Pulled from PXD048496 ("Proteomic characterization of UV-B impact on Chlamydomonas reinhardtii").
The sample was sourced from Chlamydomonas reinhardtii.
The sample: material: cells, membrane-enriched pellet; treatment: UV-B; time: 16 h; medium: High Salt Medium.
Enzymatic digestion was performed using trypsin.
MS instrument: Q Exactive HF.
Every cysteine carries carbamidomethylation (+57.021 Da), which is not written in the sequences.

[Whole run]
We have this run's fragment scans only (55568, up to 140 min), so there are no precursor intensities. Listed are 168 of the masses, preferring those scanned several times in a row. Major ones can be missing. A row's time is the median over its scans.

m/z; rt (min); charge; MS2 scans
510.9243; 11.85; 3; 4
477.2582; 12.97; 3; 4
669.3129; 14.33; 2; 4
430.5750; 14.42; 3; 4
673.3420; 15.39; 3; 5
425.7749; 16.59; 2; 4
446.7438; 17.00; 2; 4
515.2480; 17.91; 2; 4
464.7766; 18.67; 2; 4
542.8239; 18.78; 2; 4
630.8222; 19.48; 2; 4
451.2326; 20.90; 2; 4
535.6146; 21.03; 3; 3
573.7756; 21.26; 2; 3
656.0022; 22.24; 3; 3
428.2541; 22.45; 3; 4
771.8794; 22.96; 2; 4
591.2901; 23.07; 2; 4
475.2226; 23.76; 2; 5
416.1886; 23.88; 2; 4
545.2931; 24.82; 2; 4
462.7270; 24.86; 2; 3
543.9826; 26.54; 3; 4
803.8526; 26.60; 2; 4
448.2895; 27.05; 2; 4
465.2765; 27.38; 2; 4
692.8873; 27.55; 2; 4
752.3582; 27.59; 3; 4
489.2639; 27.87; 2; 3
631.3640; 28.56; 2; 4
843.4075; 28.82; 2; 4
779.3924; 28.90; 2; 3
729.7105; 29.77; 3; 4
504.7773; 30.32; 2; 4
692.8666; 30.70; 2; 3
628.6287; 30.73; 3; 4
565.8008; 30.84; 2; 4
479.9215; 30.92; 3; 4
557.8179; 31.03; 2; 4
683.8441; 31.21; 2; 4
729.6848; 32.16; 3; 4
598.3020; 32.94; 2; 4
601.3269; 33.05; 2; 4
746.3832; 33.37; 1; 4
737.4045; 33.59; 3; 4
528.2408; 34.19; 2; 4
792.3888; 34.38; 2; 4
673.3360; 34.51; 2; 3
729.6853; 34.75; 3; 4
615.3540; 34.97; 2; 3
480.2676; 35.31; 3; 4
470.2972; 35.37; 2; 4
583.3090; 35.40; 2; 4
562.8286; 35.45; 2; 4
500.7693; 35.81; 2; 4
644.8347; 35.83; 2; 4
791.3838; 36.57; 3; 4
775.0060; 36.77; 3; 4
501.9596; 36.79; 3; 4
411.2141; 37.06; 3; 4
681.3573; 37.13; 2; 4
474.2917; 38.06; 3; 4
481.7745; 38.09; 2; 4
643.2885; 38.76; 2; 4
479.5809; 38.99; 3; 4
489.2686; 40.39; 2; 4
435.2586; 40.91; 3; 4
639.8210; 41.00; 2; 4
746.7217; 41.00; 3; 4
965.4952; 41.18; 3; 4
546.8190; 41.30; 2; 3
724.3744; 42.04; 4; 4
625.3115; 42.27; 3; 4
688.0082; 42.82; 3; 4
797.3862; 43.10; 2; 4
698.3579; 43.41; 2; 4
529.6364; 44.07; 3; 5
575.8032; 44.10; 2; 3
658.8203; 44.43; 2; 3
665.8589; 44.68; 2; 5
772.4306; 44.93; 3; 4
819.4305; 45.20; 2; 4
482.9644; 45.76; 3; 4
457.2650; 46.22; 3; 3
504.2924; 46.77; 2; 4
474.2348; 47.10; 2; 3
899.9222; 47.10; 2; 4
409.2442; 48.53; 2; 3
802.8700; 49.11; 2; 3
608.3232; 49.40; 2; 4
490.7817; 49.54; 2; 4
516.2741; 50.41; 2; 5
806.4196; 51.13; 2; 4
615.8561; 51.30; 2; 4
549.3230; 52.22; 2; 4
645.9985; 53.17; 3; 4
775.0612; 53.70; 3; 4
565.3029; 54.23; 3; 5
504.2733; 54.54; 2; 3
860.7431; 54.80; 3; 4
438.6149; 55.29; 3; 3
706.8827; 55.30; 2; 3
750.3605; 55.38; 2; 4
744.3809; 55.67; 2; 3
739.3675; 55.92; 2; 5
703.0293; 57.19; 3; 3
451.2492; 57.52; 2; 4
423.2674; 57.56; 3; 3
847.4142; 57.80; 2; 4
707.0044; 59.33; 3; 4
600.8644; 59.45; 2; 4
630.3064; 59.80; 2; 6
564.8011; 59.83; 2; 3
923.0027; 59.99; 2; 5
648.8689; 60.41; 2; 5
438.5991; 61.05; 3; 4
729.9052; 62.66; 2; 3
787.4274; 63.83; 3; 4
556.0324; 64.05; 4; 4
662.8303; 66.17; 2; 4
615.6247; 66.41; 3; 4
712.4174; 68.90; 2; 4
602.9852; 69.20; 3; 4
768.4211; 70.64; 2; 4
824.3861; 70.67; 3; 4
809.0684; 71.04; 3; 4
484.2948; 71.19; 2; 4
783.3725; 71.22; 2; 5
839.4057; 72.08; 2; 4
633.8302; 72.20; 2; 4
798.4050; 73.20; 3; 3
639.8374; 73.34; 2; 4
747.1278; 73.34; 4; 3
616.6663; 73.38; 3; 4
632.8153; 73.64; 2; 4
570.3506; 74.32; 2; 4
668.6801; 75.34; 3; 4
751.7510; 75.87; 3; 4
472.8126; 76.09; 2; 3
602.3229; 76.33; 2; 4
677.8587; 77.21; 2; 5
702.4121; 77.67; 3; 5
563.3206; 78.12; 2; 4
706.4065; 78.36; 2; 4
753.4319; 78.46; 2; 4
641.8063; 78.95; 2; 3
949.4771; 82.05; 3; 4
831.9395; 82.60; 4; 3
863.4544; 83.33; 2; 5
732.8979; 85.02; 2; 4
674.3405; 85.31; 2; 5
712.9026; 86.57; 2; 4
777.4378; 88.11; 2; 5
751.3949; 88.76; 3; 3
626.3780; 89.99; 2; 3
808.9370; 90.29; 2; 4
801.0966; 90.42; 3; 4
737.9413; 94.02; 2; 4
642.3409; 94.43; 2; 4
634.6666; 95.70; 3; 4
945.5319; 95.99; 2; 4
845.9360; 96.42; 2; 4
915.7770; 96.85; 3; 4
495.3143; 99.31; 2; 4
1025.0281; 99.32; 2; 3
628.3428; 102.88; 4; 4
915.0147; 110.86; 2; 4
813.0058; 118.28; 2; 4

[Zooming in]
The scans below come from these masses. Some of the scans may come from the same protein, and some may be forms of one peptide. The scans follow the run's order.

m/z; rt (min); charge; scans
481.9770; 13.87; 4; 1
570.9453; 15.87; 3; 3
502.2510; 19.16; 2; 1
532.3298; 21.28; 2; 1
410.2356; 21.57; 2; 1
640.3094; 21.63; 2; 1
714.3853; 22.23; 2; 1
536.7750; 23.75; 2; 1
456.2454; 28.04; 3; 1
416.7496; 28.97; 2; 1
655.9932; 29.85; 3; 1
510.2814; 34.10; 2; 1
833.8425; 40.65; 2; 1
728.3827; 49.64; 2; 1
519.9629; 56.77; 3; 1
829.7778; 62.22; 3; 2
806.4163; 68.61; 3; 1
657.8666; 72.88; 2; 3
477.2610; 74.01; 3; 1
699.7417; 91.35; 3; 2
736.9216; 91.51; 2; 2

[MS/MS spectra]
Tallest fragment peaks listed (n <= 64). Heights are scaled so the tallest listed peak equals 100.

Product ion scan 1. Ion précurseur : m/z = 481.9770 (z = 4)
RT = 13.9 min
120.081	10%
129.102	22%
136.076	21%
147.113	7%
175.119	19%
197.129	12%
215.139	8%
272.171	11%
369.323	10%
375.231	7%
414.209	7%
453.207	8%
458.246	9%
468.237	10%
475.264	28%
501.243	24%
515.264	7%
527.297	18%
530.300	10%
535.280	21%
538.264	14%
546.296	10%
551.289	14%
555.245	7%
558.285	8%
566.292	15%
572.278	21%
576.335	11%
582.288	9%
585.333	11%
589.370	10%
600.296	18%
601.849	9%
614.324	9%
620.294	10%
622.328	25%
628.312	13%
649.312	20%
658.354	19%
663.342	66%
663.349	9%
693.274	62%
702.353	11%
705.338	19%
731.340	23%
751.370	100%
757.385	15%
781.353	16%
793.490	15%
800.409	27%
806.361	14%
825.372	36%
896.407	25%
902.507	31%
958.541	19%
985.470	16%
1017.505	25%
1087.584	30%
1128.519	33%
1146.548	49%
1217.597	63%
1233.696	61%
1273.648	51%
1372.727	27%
Ions assigned: 175.119 -> y1, 453.207 -> y3, 566.292 -> y4, 663.349 -> y5, 800.409 -> y6, 546.296 -> y8^2, 705.338 -> y11^2, 555.245 -> b6-H2O, 136.076 -> immonium Y
Best hit: GSELEGCTYKHPLYDR
Confidence in the match: 90%
From: isoleucine--tRNA ligase (CHLRE_16g689871v5, A0A2K3CW82)

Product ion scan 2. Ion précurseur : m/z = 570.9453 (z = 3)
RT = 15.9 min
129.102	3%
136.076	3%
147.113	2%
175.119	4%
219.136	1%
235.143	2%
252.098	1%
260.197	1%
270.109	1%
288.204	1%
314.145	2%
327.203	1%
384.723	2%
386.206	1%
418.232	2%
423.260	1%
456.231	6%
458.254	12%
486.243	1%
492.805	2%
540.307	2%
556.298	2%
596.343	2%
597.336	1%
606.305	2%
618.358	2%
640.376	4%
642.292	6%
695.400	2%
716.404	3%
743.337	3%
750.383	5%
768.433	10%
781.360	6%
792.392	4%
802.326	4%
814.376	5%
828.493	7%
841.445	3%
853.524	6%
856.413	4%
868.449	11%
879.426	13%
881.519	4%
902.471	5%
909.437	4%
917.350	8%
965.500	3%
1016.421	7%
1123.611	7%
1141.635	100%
Ions assigned: 175.119 -> y1, 456.231 -> y4, 642.292 -> y6, 802.326 -> y7, 917.350 -> y8, 1016.421 -> y9, 596.343 -> b6, 695.400 -> b7
Best hit: LPGTVQVVDCGEGSHR
Confidence in the match: 90%
From: Metallo-beta-lactamase domain-containing protein (CHLRE_12g492250v5, A0A2K3D1X6)

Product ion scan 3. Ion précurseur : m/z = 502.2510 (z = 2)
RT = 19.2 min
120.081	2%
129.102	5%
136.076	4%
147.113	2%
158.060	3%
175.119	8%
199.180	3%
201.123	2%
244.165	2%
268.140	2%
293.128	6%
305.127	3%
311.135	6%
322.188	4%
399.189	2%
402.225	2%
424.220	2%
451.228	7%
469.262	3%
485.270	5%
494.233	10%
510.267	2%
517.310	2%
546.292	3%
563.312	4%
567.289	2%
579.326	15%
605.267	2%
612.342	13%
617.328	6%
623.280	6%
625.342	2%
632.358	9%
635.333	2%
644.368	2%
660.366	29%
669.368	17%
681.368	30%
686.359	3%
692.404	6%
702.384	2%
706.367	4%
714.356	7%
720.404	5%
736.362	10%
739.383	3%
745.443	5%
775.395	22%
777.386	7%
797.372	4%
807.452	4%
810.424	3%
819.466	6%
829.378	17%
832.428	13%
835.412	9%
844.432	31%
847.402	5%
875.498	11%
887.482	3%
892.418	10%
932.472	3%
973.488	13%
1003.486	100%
Ions assigned: 175.119 -> y1, 494.233 -> y4, 623.280 -> y5, 736.362 -> y6, 268.140 -> b2, 510.267 -> b4, 567.289 -> b5, 714.356 -> b6, 829.378 -> b7, 605.267 -> y5-H2O, 686.359 -> a6, 120.081 -> immonium F
Best hit: (pyro)-QRLEGFDR
Confidence in the match: 90%
From: Uncharacterized protein (CHLRE_07g319300v5, A0A2K3DIY0)

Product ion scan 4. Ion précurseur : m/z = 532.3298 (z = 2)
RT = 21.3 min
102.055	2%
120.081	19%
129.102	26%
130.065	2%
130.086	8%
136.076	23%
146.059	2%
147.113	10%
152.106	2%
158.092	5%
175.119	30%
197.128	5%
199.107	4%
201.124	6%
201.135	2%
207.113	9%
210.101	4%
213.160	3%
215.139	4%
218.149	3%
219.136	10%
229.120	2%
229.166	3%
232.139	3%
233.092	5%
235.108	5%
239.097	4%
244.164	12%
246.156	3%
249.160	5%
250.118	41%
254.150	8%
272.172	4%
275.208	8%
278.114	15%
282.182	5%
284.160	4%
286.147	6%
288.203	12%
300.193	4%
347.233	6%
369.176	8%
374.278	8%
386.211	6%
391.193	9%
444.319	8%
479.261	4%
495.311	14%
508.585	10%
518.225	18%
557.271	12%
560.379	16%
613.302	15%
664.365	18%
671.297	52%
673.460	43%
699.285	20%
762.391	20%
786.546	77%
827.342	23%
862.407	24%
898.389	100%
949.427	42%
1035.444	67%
Ions assigned: 147.113 -> y1, 275.208 -> y2, 374.278 -> y3, 560.379 -> y5, 673.460 -> y6, 786.546 -> y7, 278.114 -> b2, 391.193 -> b3, 129.102 -> y1-H2O, 130.086 -> y1-NH3, 250.118 -> a2, 282.182 -> internal LSV-H2O, 300.193 -> internal LSV, 136.076 -> immonium Y
Best hit: NYILSVVKK
Confidence in the match: 99%
From: T-complex protein 1 subunit delta (CHLRE_05g234639v5, A0A2K3DSK9)

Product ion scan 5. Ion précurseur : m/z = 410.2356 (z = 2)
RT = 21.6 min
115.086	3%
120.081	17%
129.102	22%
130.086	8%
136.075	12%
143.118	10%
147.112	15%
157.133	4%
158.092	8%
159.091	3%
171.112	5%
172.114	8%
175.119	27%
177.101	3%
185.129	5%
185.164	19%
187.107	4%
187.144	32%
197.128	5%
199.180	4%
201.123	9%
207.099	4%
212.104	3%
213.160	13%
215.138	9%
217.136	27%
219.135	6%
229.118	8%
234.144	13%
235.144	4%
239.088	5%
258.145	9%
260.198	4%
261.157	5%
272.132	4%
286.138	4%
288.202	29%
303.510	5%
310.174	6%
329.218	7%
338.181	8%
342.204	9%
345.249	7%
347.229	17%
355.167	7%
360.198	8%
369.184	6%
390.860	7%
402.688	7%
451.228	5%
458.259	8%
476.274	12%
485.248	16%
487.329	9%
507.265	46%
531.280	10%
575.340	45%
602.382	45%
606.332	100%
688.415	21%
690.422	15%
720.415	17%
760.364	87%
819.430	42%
Ions assigned: 147.112 -> y1, 234.144 -> y2, 347.229 -> y3, 476.274 -> y4, 575.340 -> y5, 688.415 -> y6, 129.102 -> y1-H2O, 130.086 -> y1-NH3, 329.218 -> y3-H2O, 458.259 -> y4-H2O, 217.136 -> a2
Best hit: MLVELSK
Confidence in the match: 90%
Not ruled out: LMVELSK (10%)
From: T-complex protein 1 subunit delta (CHLRE_05g234639v5, A0A2K3DSK9)

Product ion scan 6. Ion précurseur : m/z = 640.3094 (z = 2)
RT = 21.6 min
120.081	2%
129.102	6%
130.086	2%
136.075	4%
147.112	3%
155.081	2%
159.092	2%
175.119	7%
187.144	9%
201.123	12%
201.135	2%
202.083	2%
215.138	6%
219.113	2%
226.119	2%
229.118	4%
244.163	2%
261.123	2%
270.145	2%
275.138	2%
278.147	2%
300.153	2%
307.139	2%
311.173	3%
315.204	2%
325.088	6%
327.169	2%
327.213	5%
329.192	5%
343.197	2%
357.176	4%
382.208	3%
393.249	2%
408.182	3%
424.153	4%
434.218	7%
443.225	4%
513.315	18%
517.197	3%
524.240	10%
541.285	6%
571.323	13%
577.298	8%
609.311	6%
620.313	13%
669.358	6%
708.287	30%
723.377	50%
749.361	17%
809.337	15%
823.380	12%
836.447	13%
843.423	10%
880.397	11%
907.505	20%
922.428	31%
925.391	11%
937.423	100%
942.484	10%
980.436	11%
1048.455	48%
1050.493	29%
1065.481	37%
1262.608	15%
Ions assigned: 175.119 -> y1, 434.218 -> y3, 620.313 -> y5, 749.361 -> y6, 880.397 -> y7, 937.423 -> y8, 1065.481 -> y9, 215.138 -> b2, 343.197 -> b3, 1048.455 -> y9-NH3, 524.240 -> y9-H2O^2, 382.208 -> b4-H2O, 187.144 -> a2, 315.204 -> a3
Best hit: TLQGMESVCVR
Confidence in the match: 99%
From: T-complex protein 1 subunit delta (CHLRE_05g234639v5, A0A2K3DSK9)

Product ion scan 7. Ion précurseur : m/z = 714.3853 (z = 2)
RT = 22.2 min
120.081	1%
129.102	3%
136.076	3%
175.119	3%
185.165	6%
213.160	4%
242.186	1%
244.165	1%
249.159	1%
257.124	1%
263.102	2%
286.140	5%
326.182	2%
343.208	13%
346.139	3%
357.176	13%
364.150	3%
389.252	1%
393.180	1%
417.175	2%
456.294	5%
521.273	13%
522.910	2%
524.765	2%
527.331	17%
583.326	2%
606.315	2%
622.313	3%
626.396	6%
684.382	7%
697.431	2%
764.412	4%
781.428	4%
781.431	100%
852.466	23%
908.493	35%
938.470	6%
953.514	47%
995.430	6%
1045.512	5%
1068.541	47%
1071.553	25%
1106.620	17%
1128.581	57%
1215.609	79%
Ions assigned: 175.119 -> y1, 389.252 -> y3, 583.326 -> y5, 684.382 -> y6, 781.431 -> y7, 852.466 -> y8, 953.514 -> y9, 1068.541 -> y10, 1215.609 -> y11, 213.160 -> b2, 764.412 -> y7-NH3, 185.165 -> a2, 263.102 -> internal FD, 346.139 -> internal FDT-H2O, 364.150 -> internal FDT, 120.081 -> immonium F
Best hit: IVFDTAPTGHTLR
Confidence in the match: 99%
From: ATPase ARSA1 (ARSA1, A8JGB0) (or a close relative)

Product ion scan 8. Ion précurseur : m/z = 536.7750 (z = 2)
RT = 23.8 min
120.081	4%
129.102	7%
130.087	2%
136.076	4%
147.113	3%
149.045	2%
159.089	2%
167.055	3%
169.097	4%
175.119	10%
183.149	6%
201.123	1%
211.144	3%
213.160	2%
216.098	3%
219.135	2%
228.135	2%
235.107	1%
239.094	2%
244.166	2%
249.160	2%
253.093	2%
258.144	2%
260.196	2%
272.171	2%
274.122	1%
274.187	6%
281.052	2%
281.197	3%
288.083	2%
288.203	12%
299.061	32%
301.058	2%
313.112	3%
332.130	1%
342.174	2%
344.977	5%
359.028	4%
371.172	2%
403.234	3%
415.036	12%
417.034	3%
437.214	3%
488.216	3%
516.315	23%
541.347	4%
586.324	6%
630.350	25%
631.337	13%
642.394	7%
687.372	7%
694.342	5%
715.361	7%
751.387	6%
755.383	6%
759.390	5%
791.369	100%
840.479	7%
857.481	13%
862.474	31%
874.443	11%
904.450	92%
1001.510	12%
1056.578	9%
Ions assigned: 175.119 -> y1, 274.187 -> y2, 403.234 -> y3, 516.315 -> y4, 631.337 -> y5, 791.369 -> y6, 904.450 -> y7, 1001.510 -> y8, 169.097 -> b2, 183.149 -> internal PL-CO, 211.144 -> internal PL, 274.122 -> internal LC, 371.172 -> internal PLC
Best hit: APLCDLEVR
Confidence in the match: 99%
From: ATPase ARSA1 (ARSA1, A8JGB0)

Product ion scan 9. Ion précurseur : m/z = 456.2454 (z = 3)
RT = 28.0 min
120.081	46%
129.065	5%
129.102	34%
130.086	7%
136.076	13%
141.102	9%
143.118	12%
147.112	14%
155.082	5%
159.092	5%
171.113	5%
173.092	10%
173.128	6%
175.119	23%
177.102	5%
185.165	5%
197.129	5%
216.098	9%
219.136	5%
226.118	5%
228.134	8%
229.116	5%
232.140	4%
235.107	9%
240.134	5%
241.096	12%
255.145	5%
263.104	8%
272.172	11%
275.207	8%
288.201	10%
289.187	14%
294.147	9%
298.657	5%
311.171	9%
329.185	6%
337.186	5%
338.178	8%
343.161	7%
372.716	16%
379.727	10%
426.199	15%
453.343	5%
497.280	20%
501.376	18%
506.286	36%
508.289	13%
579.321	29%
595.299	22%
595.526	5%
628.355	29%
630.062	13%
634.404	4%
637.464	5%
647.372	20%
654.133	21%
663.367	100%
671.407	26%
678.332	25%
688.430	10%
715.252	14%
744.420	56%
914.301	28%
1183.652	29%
Ions assigned: 147.112 -> y1, 294.147 -> y2, 171.113 -> b2, 228.134 -> b3, 329.185 -> b4, 744.420 -> b8, 372.716 -> b8^2, 129.102 -> y1-H2O, 130.086 -> y1-NH3, 311.171 -> b4-H2O, 143.118 -> a2
Best hit: VAGTLSKSTEVM(ox)K
Confidence in the match: 60%
From: Uncharacterized protein (CHLRE_07g324400v5, A0A2K3DJ88), if the peptide is right

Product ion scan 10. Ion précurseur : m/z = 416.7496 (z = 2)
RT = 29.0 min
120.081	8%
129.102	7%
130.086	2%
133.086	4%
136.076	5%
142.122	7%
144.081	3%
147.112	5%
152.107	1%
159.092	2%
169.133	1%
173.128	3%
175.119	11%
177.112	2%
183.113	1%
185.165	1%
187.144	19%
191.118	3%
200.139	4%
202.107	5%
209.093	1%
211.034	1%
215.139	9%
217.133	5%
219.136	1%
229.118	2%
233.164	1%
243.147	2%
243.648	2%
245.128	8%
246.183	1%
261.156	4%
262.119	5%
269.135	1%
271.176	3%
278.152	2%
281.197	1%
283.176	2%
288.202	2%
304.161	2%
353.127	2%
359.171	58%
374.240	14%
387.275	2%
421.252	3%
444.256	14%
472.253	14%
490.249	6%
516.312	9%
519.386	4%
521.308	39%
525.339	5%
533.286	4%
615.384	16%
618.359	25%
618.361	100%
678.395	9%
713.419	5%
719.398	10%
Ions assigned: 147.112 -> y1, 374.240 -> y3, 521.308 -> y4, 261.156 -> y4^2, 618.361 -> y5, 719.398 -> y6, 215.139 -> b2, 129.102 -> y1-H2O, 130.086 -> y1-NH3, 187.144 -> a2, 217.133 -> internal PF-CO, 245.128 -> internal PF, 262.119 -> internal FN, 359.171 -> internal PFN, 472.253 -> internal PFNI, 120.081 -> immonium F
Best hit: ITPFNIK
Confidence in the match: 95%
From: DNA-directed RNA polymerase subunit beta C-terminal section (rpoB2, Q8HTL7)

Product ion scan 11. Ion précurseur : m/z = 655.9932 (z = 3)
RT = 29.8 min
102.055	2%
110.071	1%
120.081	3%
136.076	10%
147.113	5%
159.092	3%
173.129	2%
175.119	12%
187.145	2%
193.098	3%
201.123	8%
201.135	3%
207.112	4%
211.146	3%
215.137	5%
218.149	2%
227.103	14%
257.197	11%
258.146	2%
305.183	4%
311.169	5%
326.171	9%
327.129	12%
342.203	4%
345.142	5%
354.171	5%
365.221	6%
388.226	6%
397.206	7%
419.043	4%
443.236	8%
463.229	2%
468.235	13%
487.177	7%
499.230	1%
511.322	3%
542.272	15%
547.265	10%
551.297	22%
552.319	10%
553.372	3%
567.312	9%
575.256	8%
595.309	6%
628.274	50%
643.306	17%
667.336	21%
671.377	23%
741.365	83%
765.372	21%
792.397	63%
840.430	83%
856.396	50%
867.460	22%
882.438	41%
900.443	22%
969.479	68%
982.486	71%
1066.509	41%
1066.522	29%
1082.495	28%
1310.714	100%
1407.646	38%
Ions assigned: 147.113 -> y1, 305.183 -> y3, 628.274 -> y5, 741.365 -> y6, 840.430 -> y7, 969.479 -> y8, 1066.522 -> y9, 643.306 -> b7, 900.443 -> b10, 882.438 -> b10-H2O, 258.146 -> internal LGS, 326.171 -> internal PEV, 342.203 -> internal EVL, 102.055 -> immonium E, 136.076 -> immonium Y
Best hit: AAKDEAGLGSPEVLCYASK
Confidence in the match: 90%
From: Uncharacterized protein (CHLRE_07g319300v5, A0A2K3DIY0)

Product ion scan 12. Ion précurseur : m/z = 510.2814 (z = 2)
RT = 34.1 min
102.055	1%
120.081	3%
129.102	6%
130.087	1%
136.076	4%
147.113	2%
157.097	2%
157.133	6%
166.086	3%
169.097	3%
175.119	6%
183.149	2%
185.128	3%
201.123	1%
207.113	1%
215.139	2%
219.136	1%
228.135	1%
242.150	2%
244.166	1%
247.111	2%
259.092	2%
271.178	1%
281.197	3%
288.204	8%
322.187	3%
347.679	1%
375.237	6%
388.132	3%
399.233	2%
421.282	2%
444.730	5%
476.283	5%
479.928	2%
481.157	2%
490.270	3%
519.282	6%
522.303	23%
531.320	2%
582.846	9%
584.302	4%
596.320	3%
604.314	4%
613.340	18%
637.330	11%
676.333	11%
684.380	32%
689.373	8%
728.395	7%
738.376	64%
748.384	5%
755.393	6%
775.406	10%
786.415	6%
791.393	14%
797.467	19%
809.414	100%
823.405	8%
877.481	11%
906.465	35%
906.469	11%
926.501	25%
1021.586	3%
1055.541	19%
Ions assigned: 175.119 -> y1, 288.204 -> y2, 375.237 -> y3, 522.303 -> y4, 637.330 -> y5, 738.376 -> y6, 809.414 -> y7, 906.469 -> y8, 271.178 -> y2-NH3, 444.730 -> y8-H2O^2, 183.149 -> a2, 169.097 -> internal PA, 201.123 -> internal SL, 120.081 -> immonium F
Best hit: LPATDFSLR
Confidence in the match: 99%
From: isoleucine--tRNA ligase (CHLRE_16g689871v5, A0A2K3CW82)

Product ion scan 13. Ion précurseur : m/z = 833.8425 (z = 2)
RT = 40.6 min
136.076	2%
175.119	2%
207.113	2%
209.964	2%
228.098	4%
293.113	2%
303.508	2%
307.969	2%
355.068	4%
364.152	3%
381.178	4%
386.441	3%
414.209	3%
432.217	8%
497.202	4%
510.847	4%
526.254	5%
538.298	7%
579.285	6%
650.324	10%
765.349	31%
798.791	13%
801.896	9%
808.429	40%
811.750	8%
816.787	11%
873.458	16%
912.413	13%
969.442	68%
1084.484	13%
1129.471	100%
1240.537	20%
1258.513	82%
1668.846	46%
Ions assigned: 175.119 -> y1, 432.217 -> y4, 579.285 -> y5, 650.324 -> y6, 765.349 -> y7, 912.413 -> y8, 969.442 -> y9, 1129.471 -> y10, 1258.513 -> y11, 414.209 -> y4-H2O, 228.098 -> b3-H2O, 293.113 -> internal YE, 364.152 -> internal AYE, 136.076 -> immonium Y
Best hit: SSAYECGFDAFGEAR
Confidence in the match: 99%
From: NADH-ubiquinone oxidoreductase chain 3 (CHLRE_08g378900v5, Q6V502)

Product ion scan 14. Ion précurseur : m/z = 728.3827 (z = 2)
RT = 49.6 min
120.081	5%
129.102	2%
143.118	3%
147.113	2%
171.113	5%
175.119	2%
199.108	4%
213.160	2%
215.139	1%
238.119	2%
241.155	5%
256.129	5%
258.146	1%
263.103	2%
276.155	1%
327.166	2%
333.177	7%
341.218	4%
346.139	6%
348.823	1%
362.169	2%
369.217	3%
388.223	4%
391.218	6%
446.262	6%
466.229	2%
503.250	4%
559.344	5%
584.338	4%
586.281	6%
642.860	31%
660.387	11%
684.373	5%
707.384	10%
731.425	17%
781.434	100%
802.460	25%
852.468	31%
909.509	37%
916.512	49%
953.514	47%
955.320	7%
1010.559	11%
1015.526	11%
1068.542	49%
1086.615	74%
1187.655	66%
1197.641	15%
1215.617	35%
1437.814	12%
Compared with scan 7, this peptide measures about 27.99 Da heavier. The peaks in common include scan 7's y1, y6, y7, y8, y9, y10 and y11. Shifted by that mass: that scan's b2 to 241.155.
Ions assigned: 175.119 -> y1, 684.373 -> y6, 781.434 -> y7, 391.218 -> y7^2, 852.468 -> y8, 953.514 -> y9, 1068.542 -> y10, 1215.617 -> y11, 241.155 -> b2, 388.223 -> b3, 503.250 -> b4, 586.281 -> b5-H2O, 213.160 -> a2, 171.113 -> internal PT-CO, 199.108 -> internal PT, 215.139 -> internal TL, 238.119 -> internal PTG-H2O, 256.129 -> internal PTG, 263.103 -> internal FD, 327.166 -> internal APTG, 362.169 -> internal VFD, 120.081 -> immonium F
Best hit: (fo)-IVFDTAPTGHTLR
Confidence in the match: 80%
From: ATPase ARSA1 (ARSA1, A8JGB0) (or a close relative), if the peptide is right

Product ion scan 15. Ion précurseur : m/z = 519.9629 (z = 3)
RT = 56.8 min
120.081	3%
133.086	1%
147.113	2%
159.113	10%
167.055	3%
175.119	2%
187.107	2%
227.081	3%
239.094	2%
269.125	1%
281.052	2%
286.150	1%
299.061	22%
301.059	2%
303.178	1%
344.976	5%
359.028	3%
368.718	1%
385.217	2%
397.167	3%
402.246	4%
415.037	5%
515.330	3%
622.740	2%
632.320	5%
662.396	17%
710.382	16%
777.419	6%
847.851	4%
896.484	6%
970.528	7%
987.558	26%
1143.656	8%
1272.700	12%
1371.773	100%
Ions assigned: 175.119 -> y1, 303.178 -> y2, 402.246 -> y3, 515.330 -> y4, 662.396 -> y5, 777.419 -> y6, 987.558 -> y8, 1143.656 -> y9, 1272.700 -> y10, 1371.773 -> y11, 187.107 -> b2, 896.484 -> b8, 286.150 -> y2-NH3, 385.217 -> y3-NH3, 970.528 -> y8-NH3, 159.113 -> a2, 120.081 -> immonium F
Best hit: SVVERPLDFLVQR
Confidence in the match: 99%
From: Uncharacterized protein (CHLRE_07g319300v5, A0A2K3DIY0)

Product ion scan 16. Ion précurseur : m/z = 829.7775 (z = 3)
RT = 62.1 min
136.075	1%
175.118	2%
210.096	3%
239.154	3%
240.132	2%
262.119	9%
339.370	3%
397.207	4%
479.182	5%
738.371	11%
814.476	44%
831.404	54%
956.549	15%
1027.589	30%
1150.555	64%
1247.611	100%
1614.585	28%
Ions assigned: 175.118 -> y1, 814.476 -> y7, 956.549 -> y9, 1027.589 -> y10, 1150.555 -> b13, 1247.611 -> b14, 240.132 -> internal AAP
Best hit: EASAPVPVADAAAPAAAAAAPLSLTQR
Confidence in the match: 60%
From: Uncharacterized protein (CHLRE_17g729900v5, A0A2K3CQZ2), if the peptide is right

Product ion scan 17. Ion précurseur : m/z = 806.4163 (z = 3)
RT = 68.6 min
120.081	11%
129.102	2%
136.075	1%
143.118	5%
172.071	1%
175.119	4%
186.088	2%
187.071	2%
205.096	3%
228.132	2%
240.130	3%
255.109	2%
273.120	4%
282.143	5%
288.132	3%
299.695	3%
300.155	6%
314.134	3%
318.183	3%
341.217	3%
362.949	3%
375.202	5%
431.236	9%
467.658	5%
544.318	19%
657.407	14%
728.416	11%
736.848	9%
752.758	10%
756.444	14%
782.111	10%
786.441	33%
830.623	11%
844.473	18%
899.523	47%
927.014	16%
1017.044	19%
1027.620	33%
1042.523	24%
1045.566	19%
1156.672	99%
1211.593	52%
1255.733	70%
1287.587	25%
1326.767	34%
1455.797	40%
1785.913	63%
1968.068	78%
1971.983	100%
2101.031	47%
Ions assigned: 175.119 -> y1, 431.236 -> y3, 544.318 -> y4, 657.407 -> y5, 786.441 -> y6, 899.523 -> y7, 1027.620 -> y8, 1156.672 -> y9, 1255.733 -> y10, 1326.767 -> y11, 1455.797 -> y12, 728.416 -> y12^2, 1785.913 -> y15, 1971.983 -> y17, 318.183 -> b3, 375.202 -> b4, 143.118 -> a2, 186.088 -> internal GAG, 187.071 -> internal GE, 205.096 -> internal FG, 282.143 -> internal EAV-H2O, 300.155 -> internal EAV, 120.081 -> immonium F
Best hit: GLFGAGESQDEAVEKLELLQQR
Confidence in the match: 99%
From: ATPase ARSA1 (ARSA1, A8JGB0)

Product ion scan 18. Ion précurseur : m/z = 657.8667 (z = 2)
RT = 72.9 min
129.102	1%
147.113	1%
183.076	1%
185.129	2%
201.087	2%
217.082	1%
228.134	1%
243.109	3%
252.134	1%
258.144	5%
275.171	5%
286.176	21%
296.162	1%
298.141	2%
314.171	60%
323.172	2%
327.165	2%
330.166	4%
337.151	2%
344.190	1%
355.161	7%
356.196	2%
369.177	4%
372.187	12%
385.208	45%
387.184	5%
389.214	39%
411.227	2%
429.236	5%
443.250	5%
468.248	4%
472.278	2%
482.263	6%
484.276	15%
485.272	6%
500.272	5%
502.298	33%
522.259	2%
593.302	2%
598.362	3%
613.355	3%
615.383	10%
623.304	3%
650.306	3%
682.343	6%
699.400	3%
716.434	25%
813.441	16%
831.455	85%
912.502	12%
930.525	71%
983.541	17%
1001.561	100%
Ions assigned: none
Best hit: unassigned

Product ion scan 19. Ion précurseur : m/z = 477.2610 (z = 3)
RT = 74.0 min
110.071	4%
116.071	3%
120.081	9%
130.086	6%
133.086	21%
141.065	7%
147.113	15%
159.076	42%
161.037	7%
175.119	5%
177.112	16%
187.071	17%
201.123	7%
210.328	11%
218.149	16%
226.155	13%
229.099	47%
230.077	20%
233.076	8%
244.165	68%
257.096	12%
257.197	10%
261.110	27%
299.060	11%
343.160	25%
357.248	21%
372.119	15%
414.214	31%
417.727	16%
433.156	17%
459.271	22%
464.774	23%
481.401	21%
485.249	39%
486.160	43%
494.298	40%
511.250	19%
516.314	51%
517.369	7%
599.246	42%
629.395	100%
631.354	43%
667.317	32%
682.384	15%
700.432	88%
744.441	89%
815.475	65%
Ions assigned: 147.113 -> y1, 218.149 -> y2, 494.298 -> y4, 631.354 -> y5, 744.441 -> y6, 815.475 -> y7, 187.071 -> b2, 130.086 -> y1-NH3, 201.123 -> y2-NH3, 159.076 -> a2, 414.214 -> internal LHY, 485.249 -> internal ALHY, 110.071 -> immonium H
Best hit: DAVTDLALHYLAK
Confidence in the match: 99%
From: T-complex protein 1 subunit delta (CHLRE_05g234639v5, A0A2K3DSK9)

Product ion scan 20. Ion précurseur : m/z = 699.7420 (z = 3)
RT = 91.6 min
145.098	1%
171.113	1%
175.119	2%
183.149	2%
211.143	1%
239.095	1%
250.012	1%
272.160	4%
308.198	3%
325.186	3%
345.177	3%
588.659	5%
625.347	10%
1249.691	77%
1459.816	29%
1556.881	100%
Ions assigned: 175.119 -> y1, 1249.691 -> y10, 625.347 -> y10^2, 1459.816 -> y12, 1556.881 -> y13, 272.160 -> b3, 325.186 -> b4-H2O, 145.098 -> a2, 171.113 -> internal AV, 183.149 -> internal PL-CO, 211.143 -> internal PL, 308.198 -> internal PPL
Best hit: TAVAVVPPLPIFSPELYKR
Confidence in the match: 90%
From: DNA-directed RNA polymerase subunit beta C-terminal section (rpoB2, Q8HTL7)

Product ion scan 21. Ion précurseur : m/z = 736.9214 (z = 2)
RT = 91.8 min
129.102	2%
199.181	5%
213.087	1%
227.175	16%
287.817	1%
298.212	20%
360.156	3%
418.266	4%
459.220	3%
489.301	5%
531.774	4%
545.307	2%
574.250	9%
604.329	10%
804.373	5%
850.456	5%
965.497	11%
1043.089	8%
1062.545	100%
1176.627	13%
Ions assigned: 418.266 -> y4, 489.301 -> y5, 604.329 -> y6, 850.456 -> y8, 965.497 -> y9, 1062.545 -> y10, 531.774 -> y10^2, 227.175 -> b2, 298.212 -> b3, 129.102 -> y1-H2O, 199.181 -> a2, 213.087 -> internal PD, 360.156 -> internal PDF, 459.220 -> internal PDFV, 574.250 -> internal PDFVD
Best hit: LLALPDFVDASLAK
Confidence in the match: 99%
From: ATPase ARSA1 (ARSA1, A8JGB0)

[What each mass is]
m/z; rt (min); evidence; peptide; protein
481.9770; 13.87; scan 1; GSELEGCTYKHPLYDR; isoleucine--tRNA ligase (A0A2K3CW82)
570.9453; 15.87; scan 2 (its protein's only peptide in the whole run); LPGTVQVVDCGEGSHR; Metallo-beta-lactamase domain-containing protein (A0A2K3D1X6) (rests on one peptide)
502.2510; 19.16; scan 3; (pyro)-QRLEGFDR; Uncharacterized protein (A0A2K3DIY0)
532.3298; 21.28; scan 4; NYILSVVKK; T-complex protein 1 subunit delta (A0A2K3DSK9)
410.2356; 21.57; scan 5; MLVELSK; T-complex protein 1 subunit delta (A0A2K3DSK9)
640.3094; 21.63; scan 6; TLQGMESVCVR; T-complex protein 1 subunit delta (A0A2K3DSK9)
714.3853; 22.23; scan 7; IVFDTAPTGHTLR; ARSA1 (or a close relative)
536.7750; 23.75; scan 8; APLCDLEVR; ARSA1
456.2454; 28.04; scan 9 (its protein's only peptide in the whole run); VAGTLSKSTEVM(ox)K (uncertain); Uncharacterized protein (A0A2K3DJ88), if the peptide is right (rests on one peptide)
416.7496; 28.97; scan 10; ITPFNIK; rpoB2
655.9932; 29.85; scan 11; AAKDEAGLGSPEVLCYASK; Uncharacterized protein (A0A2K3DIY0)
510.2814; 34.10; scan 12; LPATDFSLR; isoleucine--tRNA ligase (A0A2K3CW82)
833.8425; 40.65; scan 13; SSAYECGFDAFGEAR; NADH-ubiquinone oxidoreductase chain 3 (Q6V502)
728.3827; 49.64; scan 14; (fo)-IVFDTAPTGHTLR (uncertain); ARSA1 (or a close relative), if the peptide is right
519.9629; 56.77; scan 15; SVVERPLDFLVQR; Uncharacterized protein (A0A2K3DIY0)
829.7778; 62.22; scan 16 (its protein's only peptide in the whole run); EASAPVPVADAAAPAAAAAAPLSLTQR (uncertain); Uncharacterized protein (A0A2K3CQZ2), if the peptide is right (rests on one peptide)
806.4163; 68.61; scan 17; GLFGAGESQDEAVEKLELLQQR; ARSA1
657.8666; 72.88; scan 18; unlabelled; -
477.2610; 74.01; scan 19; DAVTDLALHYLAK; T-complex protein 1 subunit delta (A0A2K3DSK9)
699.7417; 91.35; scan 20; TAVAVVPPLPIFSPELYKR; rpoB2
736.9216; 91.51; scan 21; LLALPDFVDASLAK; ARSA1

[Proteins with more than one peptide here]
- Scans 1 and 12: 2 peptides of isoleucine--tRNA ligase (CHLRE_16g689871v5, A0A2K3CW82). These scans cover residues 78-86 and 396-411 of its 1080 residues.
- Scans 3, 11 and 15: 3 peptides of Uncharacterized protein (CHLRE_07g319300v5, A0A2K3DIY0). These scans cover residues 437-449, 793-800 and 1404-1422 of its 1522 residues.
- Scans 4, 5, 6 and 19: 4 peptides of T-complex protein 1 subunit delta (CHLRE_05g234639v5, A0A2K3DSK9). These scans cover residues 76-82, 269-277, 295-307 and 429-439 of its 526 residues.
- Scans 7, 8, 17 and 21: 4 peptides of ATPase ARSA1 (ARSA1, A8JGB0). These scans cover residues 258-284, 301-322 and 755-763 of its 777 residues. 1 of the peptides could also come from a close relative. Scan 14 may belong here too.
- Scans 10 and 20: 2 peptides of DNA-directed RNA polymerase subunit beta C-terminal section (rpoB2, Q8HTL7). These scans cover residues 52-70 and 232-238 of its 626 residues.